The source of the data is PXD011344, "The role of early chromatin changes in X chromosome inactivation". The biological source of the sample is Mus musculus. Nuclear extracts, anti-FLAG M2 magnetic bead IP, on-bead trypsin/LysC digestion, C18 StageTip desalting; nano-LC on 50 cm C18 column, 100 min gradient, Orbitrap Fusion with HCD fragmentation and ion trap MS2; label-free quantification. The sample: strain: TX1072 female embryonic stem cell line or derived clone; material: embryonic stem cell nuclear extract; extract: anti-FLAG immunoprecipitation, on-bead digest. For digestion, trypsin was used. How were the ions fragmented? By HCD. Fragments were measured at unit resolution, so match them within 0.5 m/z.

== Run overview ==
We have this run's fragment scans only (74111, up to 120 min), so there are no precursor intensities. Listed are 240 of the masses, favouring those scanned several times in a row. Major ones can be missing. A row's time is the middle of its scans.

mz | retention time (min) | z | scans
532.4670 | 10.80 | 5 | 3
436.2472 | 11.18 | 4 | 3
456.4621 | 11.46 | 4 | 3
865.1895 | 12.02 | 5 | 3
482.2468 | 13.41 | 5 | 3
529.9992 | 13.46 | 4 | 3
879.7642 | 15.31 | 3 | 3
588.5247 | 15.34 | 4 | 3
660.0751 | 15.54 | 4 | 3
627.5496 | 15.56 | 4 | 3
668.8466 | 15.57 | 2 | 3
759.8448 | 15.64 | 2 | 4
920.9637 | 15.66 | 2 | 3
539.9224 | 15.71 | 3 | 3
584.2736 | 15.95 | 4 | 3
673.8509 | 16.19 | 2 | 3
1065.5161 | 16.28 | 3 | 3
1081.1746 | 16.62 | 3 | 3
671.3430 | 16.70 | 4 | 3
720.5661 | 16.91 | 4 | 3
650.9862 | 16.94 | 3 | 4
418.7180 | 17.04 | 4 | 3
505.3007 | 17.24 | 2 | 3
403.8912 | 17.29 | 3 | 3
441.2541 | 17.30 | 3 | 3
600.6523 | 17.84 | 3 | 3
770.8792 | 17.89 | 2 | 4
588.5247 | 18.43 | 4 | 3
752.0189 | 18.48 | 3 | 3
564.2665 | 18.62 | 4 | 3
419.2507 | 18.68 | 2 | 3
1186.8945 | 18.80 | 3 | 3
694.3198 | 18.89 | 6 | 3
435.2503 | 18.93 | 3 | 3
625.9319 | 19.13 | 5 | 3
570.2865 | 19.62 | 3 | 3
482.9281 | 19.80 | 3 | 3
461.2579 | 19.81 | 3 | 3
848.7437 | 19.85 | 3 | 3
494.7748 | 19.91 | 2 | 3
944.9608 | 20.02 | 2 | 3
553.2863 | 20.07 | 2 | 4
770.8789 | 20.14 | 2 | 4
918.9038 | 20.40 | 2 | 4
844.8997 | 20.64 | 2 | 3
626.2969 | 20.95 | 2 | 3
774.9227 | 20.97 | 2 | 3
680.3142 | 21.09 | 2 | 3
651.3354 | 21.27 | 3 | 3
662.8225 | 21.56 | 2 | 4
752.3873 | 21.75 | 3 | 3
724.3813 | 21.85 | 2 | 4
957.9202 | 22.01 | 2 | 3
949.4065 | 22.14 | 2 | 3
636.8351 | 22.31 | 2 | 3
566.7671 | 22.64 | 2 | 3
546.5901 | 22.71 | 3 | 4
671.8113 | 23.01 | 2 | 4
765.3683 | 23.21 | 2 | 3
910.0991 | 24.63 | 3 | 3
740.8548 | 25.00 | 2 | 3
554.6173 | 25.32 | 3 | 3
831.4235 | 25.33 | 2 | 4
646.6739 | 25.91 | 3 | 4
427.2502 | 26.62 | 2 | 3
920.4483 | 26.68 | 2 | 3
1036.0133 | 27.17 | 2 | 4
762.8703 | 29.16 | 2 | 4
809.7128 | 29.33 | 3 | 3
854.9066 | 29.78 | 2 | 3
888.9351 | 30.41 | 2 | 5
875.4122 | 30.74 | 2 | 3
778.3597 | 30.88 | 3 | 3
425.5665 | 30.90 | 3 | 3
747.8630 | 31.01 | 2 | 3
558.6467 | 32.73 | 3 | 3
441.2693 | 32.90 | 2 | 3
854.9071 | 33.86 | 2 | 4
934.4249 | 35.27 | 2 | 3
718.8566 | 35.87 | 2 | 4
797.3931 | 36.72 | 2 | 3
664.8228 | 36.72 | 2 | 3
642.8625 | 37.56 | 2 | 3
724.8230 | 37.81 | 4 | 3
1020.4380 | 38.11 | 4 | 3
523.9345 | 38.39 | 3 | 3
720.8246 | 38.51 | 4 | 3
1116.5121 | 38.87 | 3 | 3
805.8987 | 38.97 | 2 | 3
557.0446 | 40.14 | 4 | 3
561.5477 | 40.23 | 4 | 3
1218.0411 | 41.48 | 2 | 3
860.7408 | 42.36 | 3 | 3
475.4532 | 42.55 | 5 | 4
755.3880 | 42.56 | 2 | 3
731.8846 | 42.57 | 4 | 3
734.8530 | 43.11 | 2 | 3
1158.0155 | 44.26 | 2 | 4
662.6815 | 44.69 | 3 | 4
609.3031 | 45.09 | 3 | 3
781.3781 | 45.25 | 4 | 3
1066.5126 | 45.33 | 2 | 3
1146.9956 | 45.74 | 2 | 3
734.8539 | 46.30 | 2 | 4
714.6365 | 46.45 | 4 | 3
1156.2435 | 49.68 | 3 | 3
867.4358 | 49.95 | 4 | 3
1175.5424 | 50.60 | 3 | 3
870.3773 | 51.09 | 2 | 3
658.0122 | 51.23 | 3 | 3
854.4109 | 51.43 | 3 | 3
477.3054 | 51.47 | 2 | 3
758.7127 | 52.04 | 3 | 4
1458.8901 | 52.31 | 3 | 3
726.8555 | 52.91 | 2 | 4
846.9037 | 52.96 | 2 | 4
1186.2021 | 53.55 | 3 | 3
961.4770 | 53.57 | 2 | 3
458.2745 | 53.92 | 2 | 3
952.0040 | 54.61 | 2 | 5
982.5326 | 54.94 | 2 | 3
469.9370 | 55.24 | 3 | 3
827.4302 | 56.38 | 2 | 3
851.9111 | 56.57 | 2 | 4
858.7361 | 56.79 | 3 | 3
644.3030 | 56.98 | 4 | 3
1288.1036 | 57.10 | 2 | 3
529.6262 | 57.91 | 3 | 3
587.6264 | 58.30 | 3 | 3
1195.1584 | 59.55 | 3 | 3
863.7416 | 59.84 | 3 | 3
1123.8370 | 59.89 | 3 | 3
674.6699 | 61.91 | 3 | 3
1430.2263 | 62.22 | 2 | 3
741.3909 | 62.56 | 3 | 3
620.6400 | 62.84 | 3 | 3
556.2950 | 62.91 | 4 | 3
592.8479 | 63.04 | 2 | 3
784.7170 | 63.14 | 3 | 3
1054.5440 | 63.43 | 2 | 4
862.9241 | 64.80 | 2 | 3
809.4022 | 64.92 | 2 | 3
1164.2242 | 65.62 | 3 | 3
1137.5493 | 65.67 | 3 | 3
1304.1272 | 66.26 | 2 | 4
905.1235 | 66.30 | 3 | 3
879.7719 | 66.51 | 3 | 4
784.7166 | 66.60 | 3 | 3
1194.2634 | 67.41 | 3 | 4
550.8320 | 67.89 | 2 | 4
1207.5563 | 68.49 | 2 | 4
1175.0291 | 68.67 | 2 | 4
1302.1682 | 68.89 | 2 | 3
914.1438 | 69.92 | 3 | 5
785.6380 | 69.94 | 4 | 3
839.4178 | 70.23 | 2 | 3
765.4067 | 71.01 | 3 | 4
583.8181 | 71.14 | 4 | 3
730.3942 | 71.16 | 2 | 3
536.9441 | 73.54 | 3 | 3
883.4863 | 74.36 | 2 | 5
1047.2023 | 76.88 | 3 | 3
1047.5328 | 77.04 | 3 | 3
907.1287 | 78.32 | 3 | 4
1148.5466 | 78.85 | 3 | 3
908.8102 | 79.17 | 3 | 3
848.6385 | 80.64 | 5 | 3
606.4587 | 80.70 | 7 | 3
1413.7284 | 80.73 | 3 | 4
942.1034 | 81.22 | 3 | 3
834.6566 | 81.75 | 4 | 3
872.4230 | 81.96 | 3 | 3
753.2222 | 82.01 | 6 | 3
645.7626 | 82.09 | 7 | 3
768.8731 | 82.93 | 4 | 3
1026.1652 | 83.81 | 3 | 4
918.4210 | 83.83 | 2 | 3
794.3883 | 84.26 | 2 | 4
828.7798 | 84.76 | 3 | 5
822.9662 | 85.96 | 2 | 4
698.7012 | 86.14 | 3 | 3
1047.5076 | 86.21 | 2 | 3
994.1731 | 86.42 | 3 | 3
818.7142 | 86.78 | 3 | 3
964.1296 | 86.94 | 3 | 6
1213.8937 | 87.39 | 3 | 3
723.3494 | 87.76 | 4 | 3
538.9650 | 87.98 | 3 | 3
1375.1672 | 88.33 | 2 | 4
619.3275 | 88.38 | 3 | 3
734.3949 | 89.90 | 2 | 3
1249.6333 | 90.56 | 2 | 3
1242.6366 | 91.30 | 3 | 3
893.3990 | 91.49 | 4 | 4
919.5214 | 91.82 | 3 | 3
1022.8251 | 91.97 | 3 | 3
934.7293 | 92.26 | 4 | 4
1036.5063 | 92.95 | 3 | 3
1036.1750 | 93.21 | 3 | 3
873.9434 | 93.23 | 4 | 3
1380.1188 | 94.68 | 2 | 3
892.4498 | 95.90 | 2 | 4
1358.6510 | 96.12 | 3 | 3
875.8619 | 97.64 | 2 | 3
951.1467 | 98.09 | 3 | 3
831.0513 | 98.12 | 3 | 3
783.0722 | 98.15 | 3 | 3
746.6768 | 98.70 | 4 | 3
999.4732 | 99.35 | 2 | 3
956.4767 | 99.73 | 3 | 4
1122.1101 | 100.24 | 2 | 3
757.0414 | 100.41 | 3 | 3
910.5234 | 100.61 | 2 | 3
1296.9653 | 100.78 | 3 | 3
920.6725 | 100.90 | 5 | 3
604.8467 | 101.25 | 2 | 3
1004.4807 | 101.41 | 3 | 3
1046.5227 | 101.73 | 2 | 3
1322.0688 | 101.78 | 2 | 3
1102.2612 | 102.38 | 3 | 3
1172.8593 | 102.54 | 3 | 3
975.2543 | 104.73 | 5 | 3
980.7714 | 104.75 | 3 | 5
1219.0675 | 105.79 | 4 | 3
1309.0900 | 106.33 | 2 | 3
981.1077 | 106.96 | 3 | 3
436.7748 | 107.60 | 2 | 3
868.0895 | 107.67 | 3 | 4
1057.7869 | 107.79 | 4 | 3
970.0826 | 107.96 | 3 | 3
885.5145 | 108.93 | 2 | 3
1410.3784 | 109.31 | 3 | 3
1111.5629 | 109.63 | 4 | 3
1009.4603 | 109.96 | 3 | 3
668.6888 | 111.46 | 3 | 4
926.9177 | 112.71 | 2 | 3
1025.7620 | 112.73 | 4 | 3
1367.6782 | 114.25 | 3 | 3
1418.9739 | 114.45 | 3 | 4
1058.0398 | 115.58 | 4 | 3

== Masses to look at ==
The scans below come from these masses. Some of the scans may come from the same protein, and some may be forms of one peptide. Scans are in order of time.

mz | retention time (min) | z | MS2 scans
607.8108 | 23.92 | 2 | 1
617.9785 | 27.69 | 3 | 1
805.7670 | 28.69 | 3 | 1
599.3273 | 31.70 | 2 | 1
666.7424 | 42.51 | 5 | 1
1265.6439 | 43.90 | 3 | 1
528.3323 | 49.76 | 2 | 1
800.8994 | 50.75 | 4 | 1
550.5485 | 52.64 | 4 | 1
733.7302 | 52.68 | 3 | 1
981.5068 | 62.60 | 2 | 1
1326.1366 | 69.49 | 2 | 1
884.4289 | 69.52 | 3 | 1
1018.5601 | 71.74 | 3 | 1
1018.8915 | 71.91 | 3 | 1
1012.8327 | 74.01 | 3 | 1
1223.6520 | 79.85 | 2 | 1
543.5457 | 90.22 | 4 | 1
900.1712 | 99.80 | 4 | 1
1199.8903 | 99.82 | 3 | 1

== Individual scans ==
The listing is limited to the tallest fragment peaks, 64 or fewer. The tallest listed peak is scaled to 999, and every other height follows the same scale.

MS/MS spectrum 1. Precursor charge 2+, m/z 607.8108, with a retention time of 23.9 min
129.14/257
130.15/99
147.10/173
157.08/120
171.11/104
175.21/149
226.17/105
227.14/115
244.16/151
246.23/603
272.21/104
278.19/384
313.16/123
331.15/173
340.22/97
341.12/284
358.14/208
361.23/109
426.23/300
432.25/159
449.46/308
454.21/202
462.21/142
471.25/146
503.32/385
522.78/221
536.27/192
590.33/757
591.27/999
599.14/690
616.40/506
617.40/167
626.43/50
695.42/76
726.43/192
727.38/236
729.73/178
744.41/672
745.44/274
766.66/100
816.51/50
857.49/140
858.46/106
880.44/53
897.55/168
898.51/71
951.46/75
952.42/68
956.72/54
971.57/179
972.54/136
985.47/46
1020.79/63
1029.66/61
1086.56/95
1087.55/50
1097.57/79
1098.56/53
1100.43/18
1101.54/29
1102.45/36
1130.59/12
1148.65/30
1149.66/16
Rank 1: QDNIQLAADAR - confident, 99%
From: Protein Daple (Ccdc88c, Q6VGS5)
Identified fragments:
129.14/257 = none
130.15/99 = none
147.10/173 = none
157.08/120 = y1-H2O
171.11/104 = none
175.21/149 = y1
226.17/105 = b2-H2O
227.14/115 = b2-NH3
244.16/151 = b2
246.23/603 = y2
272.21/104 = none
278.19/384 = none
313.16/123 = none
331.15/173 = none
340.22/97 = b3-H2O
341.12/284 = b3-NH3
358.14/208 = b3
361.23/109 = y3
426.23/300 = none
432.25/159 = y4
449.46/308 = none
454.21/202 = b4-NH3
462.21/142 = none
471.25/146 = b4
503.32/385 = y5
522.78/221 = none
536.27/192 = none
590.33/757 = none
591.27/999 = none
599.14/690 = prec-H2O(2+)
616.40/506 = y6
617.40/167 = y6 iso1
626.43/50 = none
695.42/76 = b6-NH3
726.43/192 = y7-H2O
727.38/236 = y7-NH3
729.73/178 = none
744.41/672 = y7
745.44/274 = y7 iso1
766.66/100 = none
816.51/50 = none
857.49/140 = y8
858.46/106 = none
880.44/53 = none
897.55/168 = none
898.51/71 = none
951.46/75 = b9-H2O
952.42/68 = none
956.72/54 = none
971.57/179 = y9
972.54/136 = y9 iso1
985.47/46 = none
1020.79/63 = none
1029.66/61 = none
1086.56/95 = y10
1087.55/50 = y10 iso1
1097.57/79 = none
1098.56/53 = none
1100.43/18 = none
1101.54/29 = none
1102.45/36 = none
1130.59/12 = none
1148.65/30 = none
1149.66/16 = none

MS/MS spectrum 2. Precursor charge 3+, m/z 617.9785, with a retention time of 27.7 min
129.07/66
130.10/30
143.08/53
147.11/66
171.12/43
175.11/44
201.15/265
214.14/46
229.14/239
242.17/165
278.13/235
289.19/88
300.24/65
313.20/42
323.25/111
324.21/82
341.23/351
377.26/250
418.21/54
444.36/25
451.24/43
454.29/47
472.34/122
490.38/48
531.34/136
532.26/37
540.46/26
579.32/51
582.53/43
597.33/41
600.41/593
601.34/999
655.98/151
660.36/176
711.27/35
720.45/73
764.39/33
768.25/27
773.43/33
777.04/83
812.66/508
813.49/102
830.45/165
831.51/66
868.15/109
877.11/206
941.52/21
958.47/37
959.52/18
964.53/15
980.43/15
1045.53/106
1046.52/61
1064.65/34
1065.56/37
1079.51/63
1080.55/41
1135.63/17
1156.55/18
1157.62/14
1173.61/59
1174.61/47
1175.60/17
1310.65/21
Rank 1: VEALEHQSQGLELENR - confident, 99%
From: Protein Daple (Ccdc88c, Q6VGS5)
Identified fragments:
129.07/66 = none
130.10/30 = none
143.08/53 = none
147.11/66 = none
171.12/43 = none
175.11/44 = y1
201.15/265 = a2
214.14/46 = none
229.14/239 = b2
242.17/165 = none
278.13/235 = none
289.19/88 = y2
300.24/65 = b3
313.20/42 = none
323.25/111 = none
324.21/82 = none
341.23/351 = none
377.26/250 = none
418.21/54 = y3
444.36/25 = none
451.24/43 = none
454.29/47 = none
472.34/122 = none
490.38/48 = none
531.34/136 = y4
532.26/37 = y4 iso1
540.46/26 = b10(2+)
579.32/51 = none
582.53/43 = none
597.33/41 = none
600.41/593 = none
601.34/999 = none
655.98/151 = y11(2+)
660.36/176 = y5
711.27/35 = none
720.45/73 = y12(2+)
764.39/33 = none
768.25/27 = none
773.43/33 = y6
777.04/83 = y13(2+)
812.66/508 = y14(2+)
813.49/102 = none
830.45/165 = y7
831.51/66 = y7 iso1
868.15/109 = y15-H2O(2+)
877.11/206 = y15(2+)
941.52/21 = y8-NH3
958.47/37 = y8
959.52/18 = y8 iso1
964.53/15 = none
980.43/15 = none
1045.53/106 = y9
1046.52/61 = y9 iso1
1064.65/34 = none
1065.56/37 = none
1079.51/63 = b10
1080.55/41 = b10 iso1
1135.63/17 = none
1156.55/18 = none
1157.62/14 = none
1173.61/59 = y10
1174.61/47 = none
1175.60/17 = none
1310.65/21 = y11

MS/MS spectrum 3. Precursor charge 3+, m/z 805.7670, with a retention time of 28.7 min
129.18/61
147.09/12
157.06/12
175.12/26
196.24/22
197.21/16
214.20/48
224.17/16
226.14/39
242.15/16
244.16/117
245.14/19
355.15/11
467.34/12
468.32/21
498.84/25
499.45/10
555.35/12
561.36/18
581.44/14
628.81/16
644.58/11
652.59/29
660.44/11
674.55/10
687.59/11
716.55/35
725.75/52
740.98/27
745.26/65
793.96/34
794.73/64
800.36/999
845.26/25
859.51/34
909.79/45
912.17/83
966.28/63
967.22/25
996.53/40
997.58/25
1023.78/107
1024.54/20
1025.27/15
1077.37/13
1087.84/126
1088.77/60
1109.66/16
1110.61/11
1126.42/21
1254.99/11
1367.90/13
Rank 1: QIKDLEQEKGHLHQAVWSLR - confident, 99%
From: Protein Daple (Ccdc88c, Q6VGS5)
Identified fragments:
129.18/61 = none
147.09/12 = none
157.06/12 = none
175.12/26 = y1
196.24/22 = none
197.21/16 = none
214.20/48 = a2
224.17/16 = none
226.14/39 = none
242.15/16 = none
244.16/117 = none
245.14/19 = none
355.15/11 = none
467.34/12 = none
468.32/21 = none
498.84/25 = y8(2+)
499.45/10 = none
555.35/12 = none
561.36/18 = none
581.44/14 = none
628.81/16 = none
644.58/11 = none
652.59/29 = y11(2+)
660.44/11 = none
674.55/10 = none
687.59/11 = none
716.55/35 = y12(2+)
725.75/52 = none
740.98/27 = none
745.26/65 = none
793.96/34 = none
794.73/64 = none
800.36/999 = none
845.26/25 = y14(2+)
859.51/34 = y7
909.79/45 = y15(2+)
912.17/83 = none
966.28/63 = y16(2+)
967.22/25 = none
996.53/40 = y8
997.58/25 = y8 iso1
1023.78/107 = y17(2+)
1024.54/20 = none
1025.27/15 = none
1077.37/13 = none
1087.84/126 = y18(2+)
1088.77/60 = none
1109.66/16 = none
1110.61/11 = none
1126.42/21 = none
1254.99/11 = none
1367.90/13 = none

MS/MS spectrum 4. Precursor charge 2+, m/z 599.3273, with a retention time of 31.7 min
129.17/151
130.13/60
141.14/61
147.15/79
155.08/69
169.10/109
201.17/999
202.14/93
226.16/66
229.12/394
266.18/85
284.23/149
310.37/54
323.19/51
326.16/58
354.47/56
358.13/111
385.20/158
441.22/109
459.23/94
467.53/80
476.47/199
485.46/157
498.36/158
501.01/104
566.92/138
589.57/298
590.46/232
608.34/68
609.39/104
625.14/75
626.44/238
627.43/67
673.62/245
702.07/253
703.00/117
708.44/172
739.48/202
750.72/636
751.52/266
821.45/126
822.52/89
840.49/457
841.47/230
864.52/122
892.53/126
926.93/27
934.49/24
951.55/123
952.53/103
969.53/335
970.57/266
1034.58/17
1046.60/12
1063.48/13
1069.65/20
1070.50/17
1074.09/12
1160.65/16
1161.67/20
Rank 1: DLETLQLTHK - confident, 99%
From: Protein Daple (Ccdc88c, Q6VGS5)
Identified fragments:
129.17/151 = y1-H2O
130.13/60 = none
141.14/61 = none
147.15/79 = y1
155.08/69 = none
169.10/109 = none
201.17/999 = a2
202.14/93 = none
226.16/66 = none
229.12/394 = b2
266.18/85 = y2-H2O
284.23/149 = y2
310.37/54 = none
323.19/51 = none
326.16/58 = none
354.47/56 = none
358.13/111 = b3
385.20/158 = y3
441.22/109 = b4-H2O
459.23/94 = b4
467.53/80 = none
476.47/199 = y8-H2O(2+)
485.46/157 = y8(2+)
498.36/158 = y4
501.01/104 = none
566.92/138 = none
589.57/298 = none
590.46/232 = none
608.34/68 = y5-H2O
609.39/104 = y5-NH3
625.14/75 = none
626.44/238 = y5
627.43/67 = y5 iso1
673.62/245 = none
702.07/253 = none
703.00/117 = none
708.44/172 = none
739.48/202 = y6
750.72/636 = none
751.52/266 = none
821.45/126 = none
822.52/89 = none
840.49/457 = y7
841.47/230 = y7 iso1
864.52/122 = none
892.53/126 = none
926.93/27 = none
934.49/24 = none
951.55/123 = y8-H2O
952.53/103 = none
969.53/335 = y8
970.57/266 = y8 iso1
1034.58/17 = b9-NH3
1046.60/12 = none
1063.48/13 = none
1069.65/20 = none
1070.50/17 = none
1074.09/12 = none
1160.65/16 = none
1161.67/20 = none

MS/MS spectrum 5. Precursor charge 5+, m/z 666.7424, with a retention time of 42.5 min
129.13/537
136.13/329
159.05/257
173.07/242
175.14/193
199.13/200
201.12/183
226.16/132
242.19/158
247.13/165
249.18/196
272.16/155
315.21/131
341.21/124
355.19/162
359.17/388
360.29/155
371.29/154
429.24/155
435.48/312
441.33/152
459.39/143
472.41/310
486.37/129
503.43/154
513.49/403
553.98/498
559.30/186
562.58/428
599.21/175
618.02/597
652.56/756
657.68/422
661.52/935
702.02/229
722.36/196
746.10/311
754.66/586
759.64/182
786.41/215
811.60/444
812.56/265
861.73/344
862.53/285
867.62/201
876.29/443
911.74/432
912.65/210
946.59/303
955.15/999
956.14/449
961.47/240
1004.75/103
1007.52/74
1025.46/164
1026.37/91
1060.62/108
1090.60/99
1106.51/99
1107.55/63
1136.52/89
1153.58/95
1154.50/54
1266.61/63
Rank 1: KSERLELSYQSVSAENLQLQHSLESSTHK isolated at M+1 - probable, 95%
From: Protein Daple (Ccdc88c, Q6VGS5)
Identified fragments:
129.13/537 = y1-H2O
136.13/329 = Y immonium
159.05/257 = none
173.07/242 = b3(2+)
175.14/193 = none
199.13/200 = b2-NH3
201.12/183 = none
226.16/132 = none
242.19/158 = none
247.13/165 = none
249.18/196 = none
272.16/155 = none
315.21/131 = none
341.21/124 = none
355.19/162 = none
359.17/388 = none
360.29/155 = none
371.29/154 = none
429.24/155 = b7(2+)
435.48/312 = none
441.33/152 = none
459.39/143 = none
472.41/310 = y4 or b8(2+)
486.37/129 = none
503.43/154 = none
513.49/403 = y9(2+)
553.98/498 = b9(2+)
559.30/186 = y5
562.58/428 = none
599.21/175 = none
618.02/597 = b10(2+)
652.56/756 = none
657.68/422 = none
661.52/935 = b11(2+)
702.02/229 = none
722.36/196 = none
746.10/311 = none
754.66/586 = b13(2+) or y13(2+)
759.64/182 = none
786.41/215 = none
811.60/444 = y14(2+)
812.56/265 = none
861.73/344 = none
862.53/285 = none
867.62/201 = none
876.29/443 = y15(2+)
911.74/432 = y16(2+) or b16(2+)
912.65/210 = none
946.59/303 = none
955.15/999 = y17(2+)
956.14/449 = none
961.47/240 = none
1004.75/103 = y18(2+)
1007.52/74 = y9-H2O
1025.46/164 = y9
1026.37/91 = y9 iso1
1060.62/108 = none
1090.60/99 = none
1106.51/99 = b9
1107.55/63 = b9 iso1
1136.52/89 = y10-NH3
1153.58/95 = y10
1154.50/54 = y10 iso1
1266.61/63 = y11

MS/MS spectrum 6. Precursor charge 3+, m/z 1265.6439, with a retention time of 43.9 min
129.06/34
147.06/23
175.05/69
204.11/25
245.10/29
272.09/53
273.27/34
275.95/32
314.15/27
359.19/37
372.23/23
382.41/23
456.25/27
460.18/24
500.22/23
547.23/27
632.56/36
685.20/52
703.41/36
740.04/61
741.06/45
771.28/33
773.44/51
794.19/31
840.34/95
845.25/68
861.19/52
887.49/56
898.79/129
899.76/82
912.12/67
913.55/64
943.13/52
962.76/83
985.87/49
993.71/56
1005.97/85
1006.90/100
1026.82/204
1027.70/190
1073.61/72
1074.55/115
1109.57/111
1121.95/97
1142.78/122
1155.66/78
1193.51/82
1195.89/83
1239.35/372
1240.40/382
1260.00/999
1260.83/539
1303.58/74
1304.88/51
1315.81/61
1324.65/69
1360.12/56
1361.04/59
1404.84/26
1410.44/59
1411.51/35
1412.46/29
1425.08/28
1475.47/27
Rank 1: MSINTSEGQQLKPGHYVKPNLRPSEAEALAGMPSR isolated at M+1 - probable, 85%
From: Protein Daple (Ccdc88c, Q6VGS5)
Identified fragments:
129.06/34 = none
147.06/23 = none
175.05/69 = y1
204.11/25 = none
245.10/29 = y2-NH3
272.09/53 = none
273.27/34 = none
275.95/32 = none
314.15/27 = b3-H2O
359.19/37 = y3
372.23/23 = none
382.41/23 = none
456.25/27 = none
460.18/24 = none
500.22/23 = none
547.23/27 = none
632.56/36 = none
685.20/52 = none
703.41/36 = none
740.04/61 = none
741.06/45 = none
771.28/33 = none
773.44/51 = none
794.19/31 = none
840.34/95 = none
845.25/68 = none
861.19/52 = none
887.49/56 = none
898.79/129 = y17(2+)
899.76/82 = none
912.12/67 = none
913.55/64 = y9-H2O
943.13/52 = none
962.76/83 = y18(2+)
985.87/49 = none
993.71/56 = none
1005.97/85 = none
1006.90/100 = none
1026.82/204 = none
1027.70/190 = none
1073.61/72 = none
1074.55/115 = none
1109.57/111 = none
1121.95/97 = none
1142.78/122 = none
1155.66/78 = none
1193.51/82 = none
1195.89/83 = none
1239.35/372 = y23(2+)
1240.40/382 = b22(2+)
1260.00/999 = none
1260.83/539 = none
1303.58/74 = none
1304.88/51 = none
1315.81/61 = y13
1324.65/69 = none
1360.12/56 = none
1361.04/59 = none
1404.84/26 = none
1410.44/59 = none
1411.51/35 = none
1412.46/29 = none
1425.08/28 = none
1475.47/27 = none

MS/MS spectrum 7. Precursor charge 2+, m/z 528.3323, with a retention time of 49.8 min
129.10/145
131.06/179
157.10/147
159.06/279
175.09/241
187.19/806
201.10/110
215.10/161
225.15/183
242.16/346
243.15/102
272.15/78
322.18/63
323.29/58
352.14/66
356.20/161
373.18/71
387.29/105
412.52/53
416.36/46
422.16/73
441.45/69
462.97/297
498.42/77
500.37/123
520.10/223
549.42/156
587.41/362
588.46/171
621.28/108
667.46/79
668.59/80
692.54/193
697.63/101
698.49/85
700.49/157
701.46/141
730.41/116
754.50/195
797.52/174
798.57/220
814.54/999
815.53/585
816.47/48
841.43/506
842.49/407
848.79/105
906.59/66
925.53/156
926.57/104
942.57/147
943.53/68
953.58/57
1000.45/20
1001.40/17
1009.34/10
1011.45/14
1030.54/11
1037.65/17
Rank 1: IQNLSILVR - confident, 99%
From: Protein Daple (Ccdc88c, Q6VGS5)
Identified fragments:
129.10/145 = none
131.06/179 = none
157.10/147 = y1-H2O
159.06/279 = none
175.09/241 = y1
187.19/806 = none
201.10/110 = none
215.10/161 = none
225.15/183 = b2-NH3
242.16/346 = b2
243.15/102 = none
272.15/78 = none
322.18/63 = none
323.29/58 = none
352.14/66 = none
356.20/161 = b3
373.18/71 = none
387.29/105 = y3
412.52/53 = none
416.36/46 = none
422.16/73 = none
441.45/69 = none
462.97/297 = y8-H2O(2+)
498.42/77 = none
500.37/123 = y4
520.10/223 = none
549.42/156 = none
587.41/362 = y5
588.46/171 = y5 iso1
621.28/108 = none
667.46/79 = none
668.59/80 = none
692.54/193 = none
697.63/101 = none
698.49/85 = none
700.49/157 = y6
701.46/141 = none
730.41/116 = none
754.50/195 = a7
797.52/174 = y7-NH3
798.57/220 = none
814.54/999 = y7
815.53/585 = y7 iso1
816.47/48 = none
841.43/506 = none
842.49/407 = none
848.79/105 = none
906.59/66 = none
925.53/156 = y8-NH3
926.57/104 = y8-NH3 iso1
942.57/147 = y8
943.53/68 = y8 iso1
953.58/57 = none
1000.45/20 = none
1001.40/17 = none
1009.34/10 = none
1011.45/14 = none
1030.54/11 = none
1037.65/17 = none

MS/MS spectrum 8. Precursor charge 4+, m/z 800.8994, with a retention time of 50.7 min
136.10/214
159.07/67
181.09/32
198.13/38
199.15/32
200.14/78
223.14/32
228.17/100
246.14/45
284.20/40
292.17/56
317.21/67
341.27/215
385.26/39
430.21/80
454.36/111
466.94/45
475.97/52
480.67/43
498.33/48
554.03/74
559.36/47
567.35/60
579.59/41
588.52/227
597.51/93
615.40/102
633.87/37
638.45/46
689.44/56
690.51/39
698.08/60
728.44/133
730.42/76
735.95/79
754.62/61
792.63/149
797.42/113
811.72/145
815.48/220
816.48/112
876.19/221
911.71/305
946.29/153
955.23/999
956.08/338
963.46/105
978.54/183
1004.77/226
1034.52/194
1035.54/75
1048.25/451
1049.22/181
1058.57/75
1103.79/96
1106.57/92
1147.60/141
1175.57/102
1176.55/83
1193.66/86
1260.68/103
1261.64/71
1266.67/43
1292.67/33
Rank 1: SERLELSYQSVSAENLQLQHSLESSTHK - confident, 99%
From: Protein Daple (Ccdc88c, Q6VGS5)
Identified fragments:
136.10/214 = Y immonium
159.07/67 = none
181.09/32 = none
198.13/38 = none
199.15/32 = none
200.14/78 = none
223.14/32 = none
228.17/100 = none
246.14/45 = none
284.20/40 = y2
292.17/56 = none
317.21/67 = none
341.27/215 = none
385.26/39 = y3
430.21/80 = none
454.36/111 = y4-H2O
466.94/45 = none
475.97/52 = none
480.67/43 = none
498.33/48 = none
554.03/74 = b9(2+)
559.36/47 = y5
567.35/60 = none
579.59/41 = none
588.52/227 = none
597.51/93 = b10(2+)
615.40/102 = b5
633.87/37 = y11(2+)
638.45/46 = none
689.44/56 = none
690.51/39 = none
698.08/60 = y12(2+)
728.44/133 = b6
730.42/76 = none
735.95/79 = none
754.62/61 = y13(2+)
792.63/149 = none
797.42/113 = b7-H2O
811.72/145 = y14(2+)
815.48/220 = b7
816.48/112 = b7 iso1
876.19/221 = y15(2+)
911.71/305 = y16(2+)
946.29/153 = y17-H2O(2+)
955.23/999 = y17(2+)
956.08/338 = none
963.46/105 = none
978.54/183 = b8
1004.77/226 = y18(2+)
1034.52/194 = none
1035.54/75 = none
1048.25/451 = y19(2+)
1049.22/181 = none
1058.57/75 = none
1103.79/96 = none
1106.57/92 = b9
1147.60/141 = none
1175.57/102 = b10-H2O
1176.55/83 = b10-H2O iso1
1193.66/86 = b10 or y21(2+)
1260.68/103 = none
1261.64/71 = none
1266.67/43 = y11
1292.67/33 = b11

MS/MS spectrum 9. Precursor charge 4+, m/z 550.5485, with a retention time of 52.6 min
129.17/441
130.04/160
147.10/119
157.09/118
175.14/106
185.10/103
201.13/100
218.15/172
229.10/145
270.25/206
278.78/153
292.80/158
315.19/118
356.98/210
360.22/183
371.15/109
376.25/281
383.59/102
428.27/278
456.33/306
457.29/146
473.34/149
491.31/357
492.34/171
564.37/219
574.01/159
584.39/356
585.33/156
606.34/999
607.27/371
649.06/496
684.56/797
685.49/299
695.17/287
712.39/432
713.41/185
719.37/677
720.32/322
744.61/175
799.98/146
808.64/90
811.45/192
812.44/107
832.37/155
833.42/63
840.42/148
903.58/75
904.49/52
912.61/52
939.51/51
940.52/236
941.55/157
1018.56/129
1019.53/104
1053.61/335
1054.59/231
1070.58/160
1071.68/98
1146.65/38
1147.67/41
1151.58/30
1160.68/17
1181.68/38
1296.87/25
Rank 1: RLWQQVELKDAILDDSAAK - confident, 99%
From: Protein Daple (Ccdc88c, Q6VGS5)
Identified fragments:
129.17/441 = a1 or y1-H2O
130.04/160 = none
147.10/119 = y1
157.09/118 = none
175.14/106 = none
185.10/103 = none
201.13/100 = y2-NH3
218.15/172 = y2
229.10/145 = none
270.25/206 = b2
278.78/153 = none
292.80/158 = b4(2+)
315.19/118 = none
356.98/210 = b5(2+)
360.22/183 = y7(2+)
371.15/109 = none
376.25/281 = y4
383.59/102 = none
428.27/278 = a3
456.33/306 = b3
457.29/146 = none
473.34/149 = y5-H2O
491.31/357 = y5
492.34/171 = none
564.37/219 = none
574.01/159 = y11(2+)
584.39/356 = b4
585.33/156 = b4 iso1
606.34/999 = y6
607.27/371 = y6 iso1
649.06/496 = b10(2+)
684.56/797 = b11(2+)
685.49/299 = none
695.17/287 = y13(2+)
712.39/432 = b5
713.41/185 = b5 iso1
719.37/677 = y7
720.32/322 = y7 iso1
744.61/175 = y14(2+)
799.98/146 = none
808.64/90 = y15(2+)
811.45/192 = b6
812.44/107 = b6 iso1
832.37/155 = y8
833.42/63 = y8 iso1
840.42/148 = none
903.58/75 = none
904.49/52 = none
912.61/52 = none
939.51/51 = none
940.52/236 = b7
941.55/157 = b7 iso1
1018.56/129 = y10
1019.53/104 = y10 iso1
1053.61/335 = b8
1054.59/231 = b8 iso1
1070.58/160 = none
1071.68/98 = none
1146.65/38 = y11
1147.67/41 = none
1151.58/30 = none
1160.68/17 = none
1181.68/38 = b9
1296.87/25 = b10

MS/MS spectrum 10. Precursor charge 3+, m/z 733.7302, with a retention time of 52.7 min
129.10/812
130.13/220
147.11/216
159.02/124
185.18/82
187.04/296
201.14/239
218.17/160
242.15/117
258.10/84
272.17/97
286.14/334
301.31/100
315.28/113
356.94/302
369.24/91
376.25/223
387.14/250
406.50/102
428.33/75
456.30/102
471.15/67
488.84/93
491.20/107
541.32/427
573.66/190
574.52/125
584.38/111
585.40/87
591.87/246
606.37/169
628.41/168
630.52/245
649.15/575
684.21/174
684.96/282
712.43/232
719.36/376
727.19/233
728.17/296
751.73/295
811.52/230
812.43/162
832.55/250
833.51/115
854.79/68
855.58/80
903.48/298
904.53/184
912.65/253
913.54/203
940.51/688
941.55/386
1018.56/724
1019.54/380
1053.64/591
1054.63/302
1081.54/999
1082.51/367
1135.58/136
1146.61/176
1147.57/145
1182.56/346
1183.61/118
Same neutral mass as scan 9, at another charge and at about the same time. Shared peaks include that scan's y2, y4, y5, y6, y7, y8, y10 and y11.
Rank 1: RLWQQVELKDAILDDSAAK - confident, 99%
From: Protein Daple (Ccdc88c, Q6VGS5)
Identified fragments:
129.10/812 = a1 or y1-H2O
130.13/220 = none
147.11/216 = y1
159.02/124 = W immonium
185.18/82 = none
187.04/296 = none
201.14/239 = y2-NH3
218.17/160 = y2
242.15/117 = a2
258.10/84 = none
272.17/97 = y3-NH3
286.14/334 = none
301.31/100 = none
315.28/113 = none
356.94/302 = b5(2+)
369.24/91 = none
376.25/223 = y4
387.14/250 = none
406.50/102 = b6(2+)
428.33/75 = a3
456.30/102 = b3
471.15/67 = b7(2+)
488.84/93 = none
491.20/107 = y5
541.32/427 = none
573.66/190 = none
574.52/125 = none
584.38/111 = b4
585.40/87 = none
591.87/246 = none
606.37/169 = y6
628.41/168 = none
630.52/245 = y12(2+)
649.15/575 = b10(2+)
684.21/174 = none
684.96/282 = none
712.43/232 = b5
719.36/376 = y7
727.19/233 = none
728.17/296 = none
751.73/295 = none
811.52/230 = b6
812.43/162 = none
832.55/250 = y8
833.51/115 = y8 iso1
854.79/68 = b14(2+)
855.58/80 = none
903.48/298 = y9
904.53/184 = y9 iso1
912.65/253 = b15(2+)
913.54/203 = none
940.51/688 = b7
941.55/386 = b7 iso1
1018.56/724 = y10
1019.54/380 = y10 iso1
1053.64/591 = b8
1054.63/302 = b8 iso1
1081.54/999 = none
1082.51/367 = none
1135.58/136 = none
1146.61/176 = y11
1147.57/145 = y11 iso1
1182.56/346 = none
1183.61/118 = none

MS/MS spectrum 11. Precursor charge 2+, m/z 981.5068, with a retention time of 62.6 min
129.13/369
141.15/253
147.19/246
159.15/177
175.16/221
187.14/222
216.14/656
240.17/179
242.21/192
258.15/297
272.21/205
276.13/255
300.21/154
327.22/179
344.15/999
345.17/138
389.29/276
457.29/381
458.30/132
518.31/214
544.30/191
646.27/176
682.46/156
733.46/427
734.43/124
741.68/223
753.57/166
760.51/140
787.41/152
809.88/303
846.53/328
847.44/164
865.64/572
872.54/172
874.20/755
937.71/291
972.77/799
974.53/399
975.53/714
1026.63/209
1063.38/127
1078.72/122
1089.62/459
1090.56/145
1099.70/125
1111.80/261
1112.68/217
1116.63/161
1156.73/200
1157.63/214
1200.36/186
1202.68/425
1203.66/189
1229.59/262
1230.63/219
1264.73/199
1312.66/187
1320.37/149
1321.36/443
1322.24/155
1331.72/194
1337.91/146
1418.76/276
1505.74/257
Rank 1: SQQLSSELDKLSQELEK - confident, 99%
From: Protein Daple (Ccdc88c, Q6VGS5)
Identified fragments:
129.13/369 = y1-H2O
141.15/253 = none
147.19/246 = y1
159.15/177 = none
175.16/221 = none
187.14/222 = none
216.14/656 = b2
240.17/179 = none
242.21/192 = none
258.15/297 = y2-H2O
272.21/205 = none
276.13/255 = y2
300.21/154 = none
327.22/179 = b3-NH3
344.15/999 = b3
345.17/138 = none
389.29/276 = y3
457.29/381 = b4
458.30/132 = b4 iso1
518.31/214 = y4
544.30/191 = b5
646.27/176 = y5
682.46/156 = none
733.46/427 = y6
734.43/124 = y6 iso1
741.68/223 = none
753.57/166 = y13(2+)
760.51/140 = b7
787.41/152 = b14(2+)
809.88/303 = y14(2+)
846.53/328 = y7
847.44/164 = y7 iso1
865.64/572 = none
872.54/172 = none
874.20/755 = y15(2+)
937.71/291 = none
972.77/799 = prec-H2O(2+)
974.53/399 = y8
975.53/714 = none
1026.63/209 = none
1063.38/127 = none
1078.72/122 = none
1089.62/459 = y9
1090.56/145 = y9 iso1
1099.70/125 = none
1111.80/261 = none
1112.68/217 = none
1116.63/161 = b10
1156.73/200 = none
1157.63/214 = none
1200.36/186 = none
1202.68/425 = y10
1203.66/189 = y10 iso1
1229.59/262 = b11
1230.63/219 = b11 iso1
1264.73/199 = none
1312.66/187 = none
1320.37/149 = none
1321.36/443 = none
1322.24/155 = none
1331.72/194 = y11
1337.91/146 = none
1418.76/276 = y12
1505.74/257 = y13

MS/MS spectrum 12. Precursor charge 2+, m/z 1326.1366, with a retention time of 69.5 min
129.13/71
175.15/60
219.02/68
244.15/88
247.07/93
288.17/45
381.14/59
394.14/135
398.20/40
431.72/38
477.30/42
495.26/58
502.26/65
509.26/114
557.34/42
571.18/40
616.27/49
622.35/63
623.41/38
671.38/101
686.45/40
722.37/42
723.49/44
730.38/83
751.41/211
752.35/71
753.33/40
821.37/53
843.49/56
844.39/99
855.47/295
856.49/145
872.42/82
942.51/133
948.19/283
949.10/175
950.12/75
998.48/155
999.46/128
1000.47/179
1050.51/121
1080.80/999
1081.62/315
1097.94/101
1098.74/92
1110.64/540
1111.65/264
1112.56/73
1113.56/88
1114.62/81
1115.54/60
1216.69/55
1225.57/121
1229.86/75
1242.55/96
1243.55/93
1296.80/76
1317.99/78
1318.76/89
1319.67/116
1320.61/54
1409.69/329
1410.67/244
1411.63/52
Rank 1: STTDSPPWQLEPSDPASPSPSQALR - confident, 99%
From: Protein Daple (Ccdc88c, Q6VGS5)
Identified fragments:
129.13/71 = none
175.15/60 = y1
219.02/68 = none
244.15/88 = none
247.07/93 = none
288.17/45 = y2
381.14/59 = none
394.14/135 = none
398.20/40 = none
431.72/38 = none
477.30/42 = none
495.26/58 = none
502.26/65 = none
509.26/114 = none
557.34/42 = y5-NH3
571.18/40 = b6-H2O
616.27/49 = none
622.35/63 = none
623.41/38 = none
671.38/101 = y6
686.45/40 = b7
722.37/42 = none
723.49/44 = none
730.38/83 = none
751.41/211 = none
752.35/71 = none
753.33/40 = none
821.37/53 = none
843.49/56 = none
844.39/99 = a8
855.47/295 = y8
856.49/145 = y8 iso1
872.42/82 = b8
942.51/133 = y9
948.19/283 = none
949.10/175 = none
950.12/75 = none
998.48/155 = none
999.46/128 = none
1000.47/179 = b9
1050.51/121 = none
1080.80/999 = y20(2+)
1081.62/315 = none
1097.94/101 = none
1098.74/92 = none
1110.64/540 = y11
1111.65/264 = y11 iso1
1112.56/73 = none
1113.56/88 = b10
1114.62/81 = none
1115.54/60 = none
1216.69/55 = none
1225.57/121 = y12 or b11-NH3
1229.86/75 = none
1242.55/96 = b11
1243.55/93 = b11 iso1
1296.80/76 = none
1317.99/78 = none
1318.76/89 = none
1319.67/116 = none
1320.61/54 = none
1409.69/329 = y14
1410.67/244 = y14 iso1
1411.63/52 = none

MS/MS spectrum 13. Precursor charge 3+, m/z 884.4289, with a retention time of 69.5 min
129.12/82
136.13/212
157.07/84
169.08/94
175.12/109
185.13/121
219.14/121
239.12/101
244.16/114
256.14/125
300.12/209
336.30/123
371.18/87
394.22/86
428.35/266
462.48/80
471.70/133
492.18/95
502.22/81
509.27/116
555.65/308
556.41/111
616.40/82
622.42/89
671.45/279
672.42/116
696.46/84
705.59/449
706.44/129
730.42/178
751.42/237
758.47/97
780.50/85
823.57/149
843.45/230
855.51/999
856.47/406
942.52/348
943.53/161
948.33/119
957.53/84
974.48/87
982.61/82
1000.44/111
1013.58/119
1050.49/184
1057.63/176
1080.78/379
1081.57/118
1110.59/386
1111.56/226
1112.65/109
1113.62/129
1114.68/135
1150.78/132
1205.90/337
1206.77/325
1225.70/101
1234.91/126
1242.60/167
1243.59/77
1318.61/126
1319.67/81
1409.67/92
Same neutral mass as scan 12, in a different charge state and at about the same time. Shared peaks include scan 12's b10, b11, y1, y6, y8, y9, y11 and y20(2+).
Rank 1: STTDSPPWQLEPSDPASPSPSQALR - confident, 99%
From: Protein Daple (Ccdc88c, Q6VGS5)
Identified fragments:
129.12/82 = none
136.13/212 = none
157.07/84 = none
169.08/94 = none
175.12/109 = y1
185.13/121 = none
219.14/121 = none
239.12/101 = none
244.16/114 = y4(2+)
256.14/125 = none
300.12/209 = none
336.30/123 = y6(2+)
371.18/87 = none
394.22/86 = none
428.35/266 = y8(2+)
462.48/80 = none
471.70/133 = none
492.18/95 = b5
502.22/81 = none
509.27/116 = none
555.65/308 = y11(2+)
556.41/111 = none
616.40/82 = none
622.42/89 = none
671.45/279 = y6
672.42/116 = y6 iso1
696.46/84 = y14-H2O(2+)
705.59/449 = y14(2+)
706.44/129 = none
730.42/178 = none
751.42/237 = none
758.47/97 = y7
780.50/85 = none
823.57/149 = none
843.45/230 = none
855.51/999 = y8
856.47/406 = y8 iso1
942.52/348 = y9
943.53/161 = y9 iso1
948.33/119 = none
957.53/84 = none
974.48/87 = y18-H2O(2+)
982.61/82 = none
1000.44/111 = b9
1013.58/119 = y10
1050.49/184 = none
1057.63/176 = none
1080.78/379 = y20(2+)
1081.57/118 = none
1110.59/386 = y11
1111.56/226 = y11 iso1
1112.65/109 = none
1113.62/129 = b10
1114.68/135 = none
1150.78/132 = none
1205.90/337 = none
1206.77/325 = none
1225.70/101 = y12
1234.91/126 = none
1242.60/167 = b11
1243.59/77 = b11 iso1
1318.61/126 = none
1319.67/81 = none
1409.67/92 = y14 or b13-NH3

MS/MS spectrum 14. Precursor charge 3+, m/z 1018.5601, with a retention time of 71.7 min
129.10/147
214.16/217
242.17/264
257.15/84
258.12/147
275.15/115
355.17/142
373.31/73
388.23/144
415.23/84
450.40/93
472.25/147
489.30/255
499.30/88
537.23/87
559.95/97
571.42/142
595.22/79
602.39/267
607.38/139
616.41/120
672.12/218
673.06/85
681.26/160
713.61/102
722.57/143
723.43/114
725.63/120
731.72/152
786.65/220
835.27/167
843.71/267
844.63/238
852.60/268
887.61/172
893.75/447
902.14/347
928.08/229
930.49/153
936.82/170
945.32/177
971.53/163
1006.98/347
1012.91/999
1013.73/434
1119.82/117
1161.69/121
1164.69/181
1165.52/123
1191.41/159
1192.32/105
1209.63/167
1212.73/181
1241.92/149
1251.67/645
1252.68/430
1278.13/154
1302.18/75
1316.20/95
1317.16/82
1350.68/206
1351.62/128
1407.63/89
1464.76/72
Rank 1: QLLKEQLQHLETQNVSFSSQILTLQK - confident, 99%
From: Protein Daple (Ccdc88c, Q6VGS5)
Identified fragments:
129.10/147 = y1-H2O
214.16/217 = a2
242.17/264 = b2
257.15/84 = y2-H2O
258.12/147 = y2-NH3
275.15/115 = y2
355.17/142 = b3
373.31/73 = none
388.23/144 = y3
415.23/84 = none
450.40/93 = none
472.25/147 = y4-NH3
489.30/255 = y4
499.30/88 = none
537.23/87 = none
559.95/97 = b9(2+)
571.42/142 = none
595.22/79 = b5-NH3
602.39/267 = y5
607.38/139 = none
616.41/120 = b10(2+)
672.12/218 = none
673.06/85 = none
681.26/160 = none
713.61/102 = none
722.57/143 = none
723.43/114 = none
725.63/120 = none
731.72/152 = none
786.65/220 = b13-H2O(2+)
835.27/167 = none
843.71/267 = none
844.63/238 = none
852.60/268 = b14(2+)
887.61/172 = none
893.75/447 = none
902.14/347 = b15(2+)
928.08/229 = none
930.49/153 = y8
936.82/170 = none
945.32/177 = none
971.53/163 = none
1006.98/347 = none
1012.91/999 = prec-H2O(3+)
1013.73/434 = none
1119.82/117 = none
1161.69/121 = none
1164.69/181 = y10
1165.52/123 = y10 iso1
1191.41/159 = none
1192.32/105 = none
1209.63/167 = none
1212.73/181 = y21-H2O(2+)
1241.92/149 = none
1251.67/645 = y11
1252.68/430 = y11 iso1
1278.13/154 = none
1302.18/75 = none
1316.20/95 = none
1317.16/82 = none
1350.68/206 = y12 or y23(2+)
1351.62/128 = none
1407.63/89 = none
1464.76/72 = y13

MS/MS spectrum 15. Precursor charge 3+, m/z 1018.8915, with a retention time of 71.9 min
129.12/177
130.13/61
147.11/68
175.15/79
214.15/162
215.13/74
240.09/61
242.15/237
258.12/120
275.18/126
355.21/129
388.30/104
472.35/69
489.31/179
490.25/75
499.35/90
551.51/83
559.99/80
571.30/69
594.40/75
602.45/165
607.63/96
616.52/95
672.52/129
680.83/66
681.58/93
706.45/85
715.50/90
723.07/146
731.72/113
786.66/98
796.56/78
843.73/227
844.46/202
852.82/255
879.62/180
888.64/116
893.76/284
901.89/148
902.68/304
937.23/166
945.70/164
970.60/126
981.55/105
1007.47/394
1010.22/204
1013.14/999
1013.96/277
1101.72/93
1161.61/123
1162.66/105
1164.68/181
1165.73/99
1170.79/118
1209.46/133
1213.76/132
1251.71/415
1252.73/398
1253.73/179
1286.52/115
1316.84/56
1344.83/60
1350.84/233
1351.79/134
Rank 1: QLLKEQLQHLETQNVSFSSQILTLQK isolated at M+1 - likely, 70% or QLLKEQLQHLETQNVSFSSQ[+0.9840]ILTLQK - unlikely, 15%
From: Protein Daple (Ccdc88c, Q6VGS5), if the peptide is right
Identified fragments for the leading candidate:
129.12/177 = y1-H2O
130.13/61 = none
147.11/68 = y1
175.15/79 = none
214.15/162 = a2
215.13/74 = none
240.09/61 = none
242.15/237 = b2
258.12/120 = y2-NH3
275.18/126 = y2
355.21/129 = b3
388.30/104 = y3
472.35/69 = y4-NH3
489.31/179 = y4
490.25/75 = y4 iso1
499.35/90 = none
551.51/83 = none
559.99/80 = b9(2+)
571.30/69 = none
594.40/75 = b5-H2O
602.45/165 = y5
607.63/96 = none
616.52/95 = b10(2+)
672.52/129 = none
680.83/66 = b11(2+)
681.58/93 = none
706.45/85 = none
715.50/90 = y6
723.07/146 = none
731.72/113 = none
786.66/98 = b13-H2O(2+)
796.56/78 = none
843.73/227 = none
844.46/202 = none
852.82/255 = b14(2+)
879.62/180 = none
888.64/116 = none
893.76/284 = none
901.89/148 = b15(2+)
902.68/304 = none
937.23/166 = none
945.70/164 = b16(2+)
970.60/126 = none
981.55/105 = b8
1007.47/394 = none
1010.22/204 = b17-H2O(2+)
1013.14/999 = none
1013.96/277 = none
1101.72/93 = none
1161.61/123 = none
1162.66/105 = none
1164.68/181 = y10
1165.73/99 = y10 iso1
1170.79/118 = none
1209.46/133 = none
1213.76/132 = b10-H2O
1251.71/415 = y11
1252.73/398 = y11 iso1
1253.73/179 = none
1286.52/115 = y22(2+)
1316.84/56 = none
1344.83/60 = none
1350.84/233 = y12
1351.79/134 = y12 iso1

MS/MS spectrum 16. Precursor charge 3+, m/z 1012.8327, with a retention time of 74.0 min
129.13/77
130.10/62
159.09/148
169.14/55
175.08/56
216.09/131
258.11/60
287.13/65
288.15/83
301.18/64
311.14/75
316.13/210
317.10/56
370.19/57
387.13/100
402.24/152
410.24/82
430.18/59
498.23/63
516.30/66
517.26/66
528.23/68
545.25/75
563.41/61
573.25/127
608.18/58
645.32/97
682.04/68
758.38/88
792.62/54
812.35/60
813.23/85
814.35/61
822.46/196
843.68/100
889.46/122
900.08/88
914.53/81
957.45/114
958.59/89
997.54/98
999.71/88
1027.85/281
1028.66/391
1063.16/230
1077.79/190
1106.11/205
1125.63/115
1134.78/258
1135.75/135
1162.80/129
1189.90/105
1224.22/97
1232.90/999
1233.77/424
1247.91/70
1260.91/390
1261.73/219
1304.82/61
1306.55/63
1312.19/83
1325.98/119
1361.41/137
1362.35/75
Rank 1: WEAGEPVNVGAQLTTETQVHMLQDGVAR - confident, 98%
From: Ribosomal oxygenase 1 (Riox1, Q9JJF3)
Identified fragments:
129.13/77 = none
130.10/62 = none
159.09/148 = W immonium
169.14/55 = none
175.08/56 = y1
216.09/131 = none
258.11/60 = none
287.13/65 = b5(2+)
288.15/83 = a2
301.18/64 = none
311.14/75 = none
316.13/210 = b2
317.10/56 = none
370.19/57 = none
387.13/100 = b3
402.24/152 = y4
410.24/82 = none
430.18/59 = none
498.23/63 = none
516.30/66 = none
517.26/66 = none
528.23/68 = none
545.25/75 = a5
563.41/61 = y10(2+)
573.25/127 = b5
608.18/58 = none
645.32/97 = y6
682.04/68 = none
758.38/88 = y7
792.62/54 = none
812.35/60 = none
813.23/85 = none
814.35/61 = none
822.46/196 = y23(3+)
843.68/100 = y15(2+)
889.46/122 = y8
900.08/88 = y16(2+)
914.53/81 = none
957.45/114 = none
958.59/89 = none
997.54/98 = none
999.71/88 = y18(2+)
1027.85/281 = y19(2+)
1028.66/391 = none
1063.16/230 = none
1077.79/190 = y20(2+)
1106.11/205 = none
1125.63/115 = y10
1134.78/258 = y21(2+)
1135.75/135 = none
1162.80/129 = none
1189.90/105 = none
1224.22/97 = none
1232.90/999 = y23(2+)
1233.77/424 = none
1247.91/70 = none
1260.91/390 = b23(2+)
1261.73/219 = none
1304.82/61 = none
1306.55/63 = none
1312.19/83 = none
1325.98/119 = y25(2+)
1361.41/137 = y26(2+)
1362.35/75 = none

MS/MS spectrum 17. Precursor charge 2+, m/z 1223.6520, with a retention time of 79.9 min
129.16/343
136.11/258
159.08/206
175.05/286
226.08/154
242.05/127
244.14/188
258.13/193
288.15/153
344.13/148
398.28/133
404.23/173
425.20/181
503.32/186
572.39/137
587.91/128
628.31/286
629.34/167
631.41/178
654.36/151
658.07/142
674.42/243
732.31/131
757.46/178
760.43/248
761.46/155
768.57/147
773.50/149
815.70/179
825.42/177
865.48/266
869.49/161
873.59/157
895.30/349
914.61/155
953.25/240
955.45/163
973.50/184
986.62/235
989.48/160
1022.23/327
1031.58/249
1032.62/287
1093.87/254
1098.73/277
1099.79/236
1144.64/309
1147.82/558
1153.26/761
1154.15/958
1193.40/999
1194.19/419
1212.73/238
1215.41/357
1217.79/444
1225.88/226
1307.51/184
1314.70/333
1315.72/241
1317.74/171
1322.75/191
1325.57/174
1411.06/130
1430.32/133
Rank 1: SQQLSSELDKLSQELEKVGLSK - probable, 90%
From: Protein Daple (Ccdc88c, Q6VGS5)
Identified fragments:
129.16/343 = y1-H2O
136.11/258 = none
159.08/206 = none
175.05/286 = none
226.08/154 = none
242.05/127 = none
244.14/188 = none
258.13/193 = none
288.15/153 = none
344.13/148 = b3
398.28/133 = none
404.23/173 = y4
425.20/181 = none
503.32/186 = y5
572.39/137 = none
587.91/128 = none
628.31/286 = none
629.34/167 = none
631.41/178 = b6 or y6
654.36/151 = none
658.07/142 = none
674.42/243 = none
732.31/131 = a7
757.46/178 = none
760.43/248 = b7 or y7
761.46/155 = none
768.57/147 = none
773.50/149 = none
815.70/179 = none
825.42/177 = none
865.48/266 = none
869.49/161 = none
873.59/157 = y8 or b8
895.30/349 = none
914.61/155 = none
953.25/240 = none
955.45/163 = none
973.50/184 = none
986.62/235 = none
989.48/160 = none
1022.23/327 = b18(2+)
1031.58/249 = none
1032.62/287 = none
1093.87/254 = none
1098.73/277 = b10-H2O
1099.79/236 = b10-H2O iso1
1144.64/309 = none
1147.82/558 = none
1153.26/761 = none
1154.15/958 = none
1193.40/999 = none
1194.19/419 = none
1212.73/238 = b11-NH3
1215.41/357 = none
1217.79/444 = y11
1225.88/226 = none
1307.51/184 = none
1314.70/333 = none
1315.72/241 = none
1317.74/171 = none
1322.75/191 = none
1325.57/174 = none
1411.06/130 = none
1430.32/133 = none

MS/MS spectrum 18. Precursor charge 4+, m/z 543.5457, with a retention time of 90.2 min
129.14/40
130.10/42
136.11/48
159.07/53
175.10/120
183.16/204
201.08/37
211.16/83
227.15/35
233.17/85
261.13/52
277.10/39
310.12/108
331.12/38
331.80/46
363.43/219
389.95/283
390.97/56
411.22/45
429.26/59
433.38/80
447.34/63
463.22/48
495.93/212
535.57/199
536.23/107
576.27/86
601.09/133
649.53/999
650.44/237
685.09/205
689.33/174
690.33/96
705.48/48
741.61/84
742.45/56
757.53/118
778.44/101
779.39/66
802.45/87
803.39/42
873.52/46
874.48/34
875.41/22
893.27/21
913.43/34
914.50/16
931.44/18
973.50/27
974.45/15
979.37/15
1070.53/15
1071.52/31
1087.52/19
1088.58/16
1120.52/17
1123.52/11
Rank 1: LFEWLLAPLPPDHFYRR isolated at M+1 - confident, 99%
From: Ribosomal oxygenase 1 (Riox1, Q9JJF3)
Identified fragments:
129.14/40 = none
130.10/42 = none
136.11/48 = Y immonium
159.07/53 = W immonium
175.10/120 = y1
183.16/204 = none
201.08/37 = none
211.16/83 = none
227.15/35 = none
233.17/85 = a2
261.13/52 = b2
277.10/39 = none
310.12/108 = none
331.12/38 = y2
331.80/46 = none
363.43/219 = y8(3+)
389.95/283 = y5(2+)
390.97/56 = none
411.22/45 = none
429.26/59 = none
433.38/80 = y10(3+)
447.34/63 = y6(2+)
463.22/48 = none
495.93/212 = y7(2+)
535.57/199 = none
536.23/107 = none
576.27/86 = b4
601.09/133 = y9(2+)
649.53/999 = y10(2+)
650.44/237 = none
685.09/205 = y11(2+)
689.33/174 = b5
690.33/96 = b5 iso1
705.48/48 = none
741.61/84 = y12(2+)
742.45/56 = none
757.53/118 = none
778.44/101 = y5
779.39/66 = y5 iso1
802.45/87 = b6
803.39/42 = b6 iso1
873.52/46 = b7
874.48/34 = none
875.41/22 = none
893.27/21 = none
913.43/34 = none
914.50/16 = none
931.44/18 = none
973.50/27 = y7-NH3
974.45/15 = y7-NH3 iso1
979.37/15 = none
1070.53/15 = none
1071.52/31 = none
1087.52/19 = y8
1088.58/16 = y8 iso1
1120.52/17 = none
1123.52/11 = none

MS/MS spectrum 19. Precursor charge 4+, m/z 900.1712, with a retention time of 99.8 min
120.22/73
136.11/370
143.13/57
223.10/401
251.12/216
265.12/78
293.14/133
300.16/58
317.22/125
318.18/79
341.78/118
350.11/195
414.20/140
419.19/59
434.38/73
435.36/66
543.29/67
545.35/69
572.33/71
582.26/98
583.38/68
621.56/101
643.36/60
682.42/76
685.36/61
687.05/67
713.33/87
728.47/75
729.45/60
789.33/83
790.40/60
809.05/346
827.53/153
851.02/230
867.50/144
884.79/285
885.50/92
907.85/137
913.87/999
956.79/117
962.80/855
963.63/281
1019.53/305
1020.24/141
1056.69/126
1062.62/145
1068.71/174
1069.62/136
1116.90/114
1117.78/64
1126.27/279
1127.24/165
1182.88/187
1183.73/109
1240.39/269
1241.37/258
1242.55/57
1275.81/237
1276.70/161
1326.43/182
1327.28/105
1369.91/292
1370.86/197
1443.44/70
Rank 1: SYYEGLFSTADLDSMLRYEDVQFGQHLDAAR - confident, 99%
From: Ribosomal oxygenase 1 (Riox1, Q9JJF3)
Identified fragments:
120.22/73 = F immonium
136.11/370 = Y immonium
143.13/57 = none
223.10/401 = a2
251.12/216 = b2
265.12/78 = none
293.14/133 = none
300.16/58 = y3-NH3
317.22/125 = y3
318.18/79 = none
341.78/118 = y6(2+)
350.11/195 = none
414.20/140 = b3
419.19/59 = none
434.38/73 = y8(2+)
435.36/66 = none
543.29/67 = b4
545.35/69 = y5
572.33/71 = none
582.26/98 = b5-H2O
583.38/68 = none
621.56/101 = y11(2+)
643.36/60 = none
682.42/76 = y6
685.36/61 = a6
687.05/67 = none
713.33/87 = b6
728.47/75 = none
729.45/60 = none
789.33/83 = none
790.40/60 = none
809.05/346 = none
827.53/153 = none
851.02/230 = y22(3+)
867.50/144 = y8
884.79/285 = y23(3+)
885.50/92 = none
907.85/137 = none
913.87/999 = y24(3+)
956.79/117 = none
962.80/855 = y25(3+)
963.63/281 = none
1019.53/305 = y27(3+)
1020.24/141 = none
1056.69/126 = none
1062.62/145 = none
1068.71/174 = y18(2+)
1069.62/136 = none
1116.90/114 = y29(3+) or y19-H2O(2+)
1117.78/64 = none
1126.27/279 = y19(2+)
1127.24/165 = none
1182.88/187 = y20(2+)
1183.73/109 = none
1240.39/269 = y21(2+)
1241.37/258 = none
1242.55/57 = none
1275.81/237 = y22(2+)
1276.70/161 = none
1326.43/182 = y23(2+)
1327.28/105 = none
1369.91/292 = y24(2+)
1370.86/197 = none
1443.44/70 = y25(2+)

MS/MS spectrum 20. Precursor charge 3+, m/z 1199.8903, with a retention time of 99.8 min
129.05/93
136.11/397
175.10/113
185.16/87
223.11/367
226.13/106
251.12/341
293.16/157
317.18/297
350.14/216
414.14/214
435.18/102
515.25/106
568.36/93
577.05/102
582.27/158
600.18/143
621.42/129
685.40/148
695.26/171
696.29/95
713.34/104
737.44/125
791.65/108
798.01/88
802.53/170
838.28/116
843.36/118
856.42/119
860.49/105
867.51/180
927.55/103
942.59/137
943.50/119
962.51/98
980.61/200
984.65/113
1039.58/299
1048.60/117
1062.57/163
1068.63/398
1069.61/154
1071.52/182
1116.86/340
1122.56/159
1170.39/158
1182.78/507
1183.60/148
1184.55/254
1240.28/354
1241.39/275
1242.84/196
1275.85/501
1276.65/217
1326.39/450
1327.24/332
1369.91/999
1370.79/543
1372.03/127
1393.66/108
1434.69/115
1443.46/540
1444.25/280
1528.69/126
Same neutral mass as scan 19, at another charge and at about the same time. Shared peaks include that scan's y18(2+), y20(2+), y21(2+), y22(2+), y23(2+), y24(2+), y25(2+) and y25(3+).
Rank 1: SYYEGLFSTADLDSMLRYEDVQFGQHLDAAR - confident, 99%
From: Ribosomal oxygenase 1 (Riox1, Q9JJF3)
Identified fragments:
129.05/93 = none
136.11/397 = Y immonium
175.10/113 = y1
185.16/87 = none
223.11/367 = a2
226.13/106 = none
251.12/341 = b2
293.16/157 = none
317.18/297 = y3
350.14/216 = none
414.14/214 = b3
435.18/102 = none
515.25/106 = a4
568.36/93 = none
577.05/102 = none
582.27/158 = b5-H2O
600.18/143 = b5
621.42/129 = y11(2+)
685.40/148 = none
695.26/171 = b6-H2O
696.29/95 = b6-H2O iso1
713.34/104 = b6
737.44/125 = none
791.65/108 = none
798.01/88 = none
802.53/170 = none
838.28/116 = none
843.36/118 = none
856.42/119 = none
860.49/105 = b7
867.51/180 = y8
927.55/103 = none
942.59/137 = none
943.50/119 = none
962.51/98 = y25(3+)
980.61/200 = none
984.65/113 = none
1039.58/299 = none
1048.60/117 = none
1062.57/163 = none
1068.63/398 = y18(2+)
1069.61/154 = none
1071.52/182 = none
1116.86/340 = y29(3+)
1122.56/159 = none
1170.39/158 = none
1182.78/507 = y20(2+)
1183.60/148 = none
1184.55/254 = none
1240.28/354 = y21(2+)
1241.39/275 = none
1242.84/196 = none
1275.85/501 = y22(2+)
1276.65/217 = none
1326.39/450 = y23(2+)
1327.24/332 = none
1369.91/999 = y24(2+)
1370.79/543 = none
1372.03/127 = none
1393.66/108 = none
1434.69/115 = none
1443.46/540 = y25(2+)
1444.25/280 = none
1528.69/126 = y27(2+)

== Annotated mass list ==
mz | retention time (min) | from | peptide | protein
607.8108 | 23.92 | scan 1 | QDNIQLAADAR | Ccdc88c
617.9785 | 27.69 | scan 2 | VEALEHQSQGLELENR | Ccdc88c
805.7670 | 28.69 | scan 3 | QIKDLEQEKGHLHQAVWSLR | Ccdc88c
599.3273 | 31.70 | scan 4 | DLETLQLTHK | Ccdc88c
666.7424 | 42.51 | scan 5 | KSERLELSYQSVSAENLQLQHSLESSTHK isolated at M+1 | Ccdc88c
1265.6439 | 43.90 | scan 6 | MSINTSEGQQLKPGHYVKPNLRPSEAEALAGMPSR isolated at M+1 | Ccdc88c
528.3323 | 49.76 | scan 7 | IQNLSILVR | Ccdc88c
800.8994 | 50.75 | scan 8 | SERLELSYQSVSAENLQLQHSLESSTHK | Ccdc88c
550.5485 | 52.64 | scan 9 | RLWQQVELKDAILDDSAAK | Ccdc88c
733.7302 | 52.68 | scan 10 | RLWQQVELKDAILDDSAAK | Ccdc88c
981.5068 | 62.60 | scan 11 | SQQLSSELDKLSQELEK | Ccdc88c
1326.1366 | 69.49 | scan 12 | STTDSPPWQLEPSDPASPSPSQALR | Ccdc88c
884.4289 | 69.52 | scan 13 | STTDSPPWQLEPSDPASPSPSQALR | Ccdc88c
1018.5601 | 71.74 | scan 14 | QLLKEQLQHLETQNVSFSSQILTLQK | Ccdc88c
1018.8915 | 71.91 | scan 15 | QLLKEQLQHLETQNVSFSSQILTLQK isolated at M+1 (uncertain) | Ccdc88c, if the peptide is right
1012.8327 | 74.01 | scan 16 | WEAGEPVNVGAQLTTETQVHMLQDGVAR | Riox1
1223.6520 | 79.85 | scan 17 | SQQLSSELDKLSQELEKVGLSK | Ccdc88c
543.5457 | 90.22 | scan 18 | LFEWLLAPLPPDHFYRR isolated at M+1 | Riox1
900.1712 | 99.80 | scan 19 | SYYEGLFSTADLDSMLRYEDVQFGQHLDAAR | Riox1
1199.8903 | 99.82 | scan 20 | SYYEGLFSTADLDSMLRYEDVQFGQHLDAAR | Riox1

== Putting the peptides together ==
- Scans 1, 2, 3, 4, 5, 6, 7, 8, 9, 10, 11, 12, 13, 14 and 17: 13 peptides of Protein Daple (Ccdc88c, Q6VGS5). These scans cover residues 75-83, 296-306, 555-574, 658-673, 750-778, 799-808, 840-858, 918-939, 1065-1090, 1419-1443 and 1727-1761 of its 2009 residues. Scan 15 may belong here too.
- Scans 16, 18, 19 and 20: 3 peptides of Ribosomal oxygenase 1 (Riox1, Q9JJF3). These scans cover residues 167-183, 198-228 and 492-519 of its 603 residues.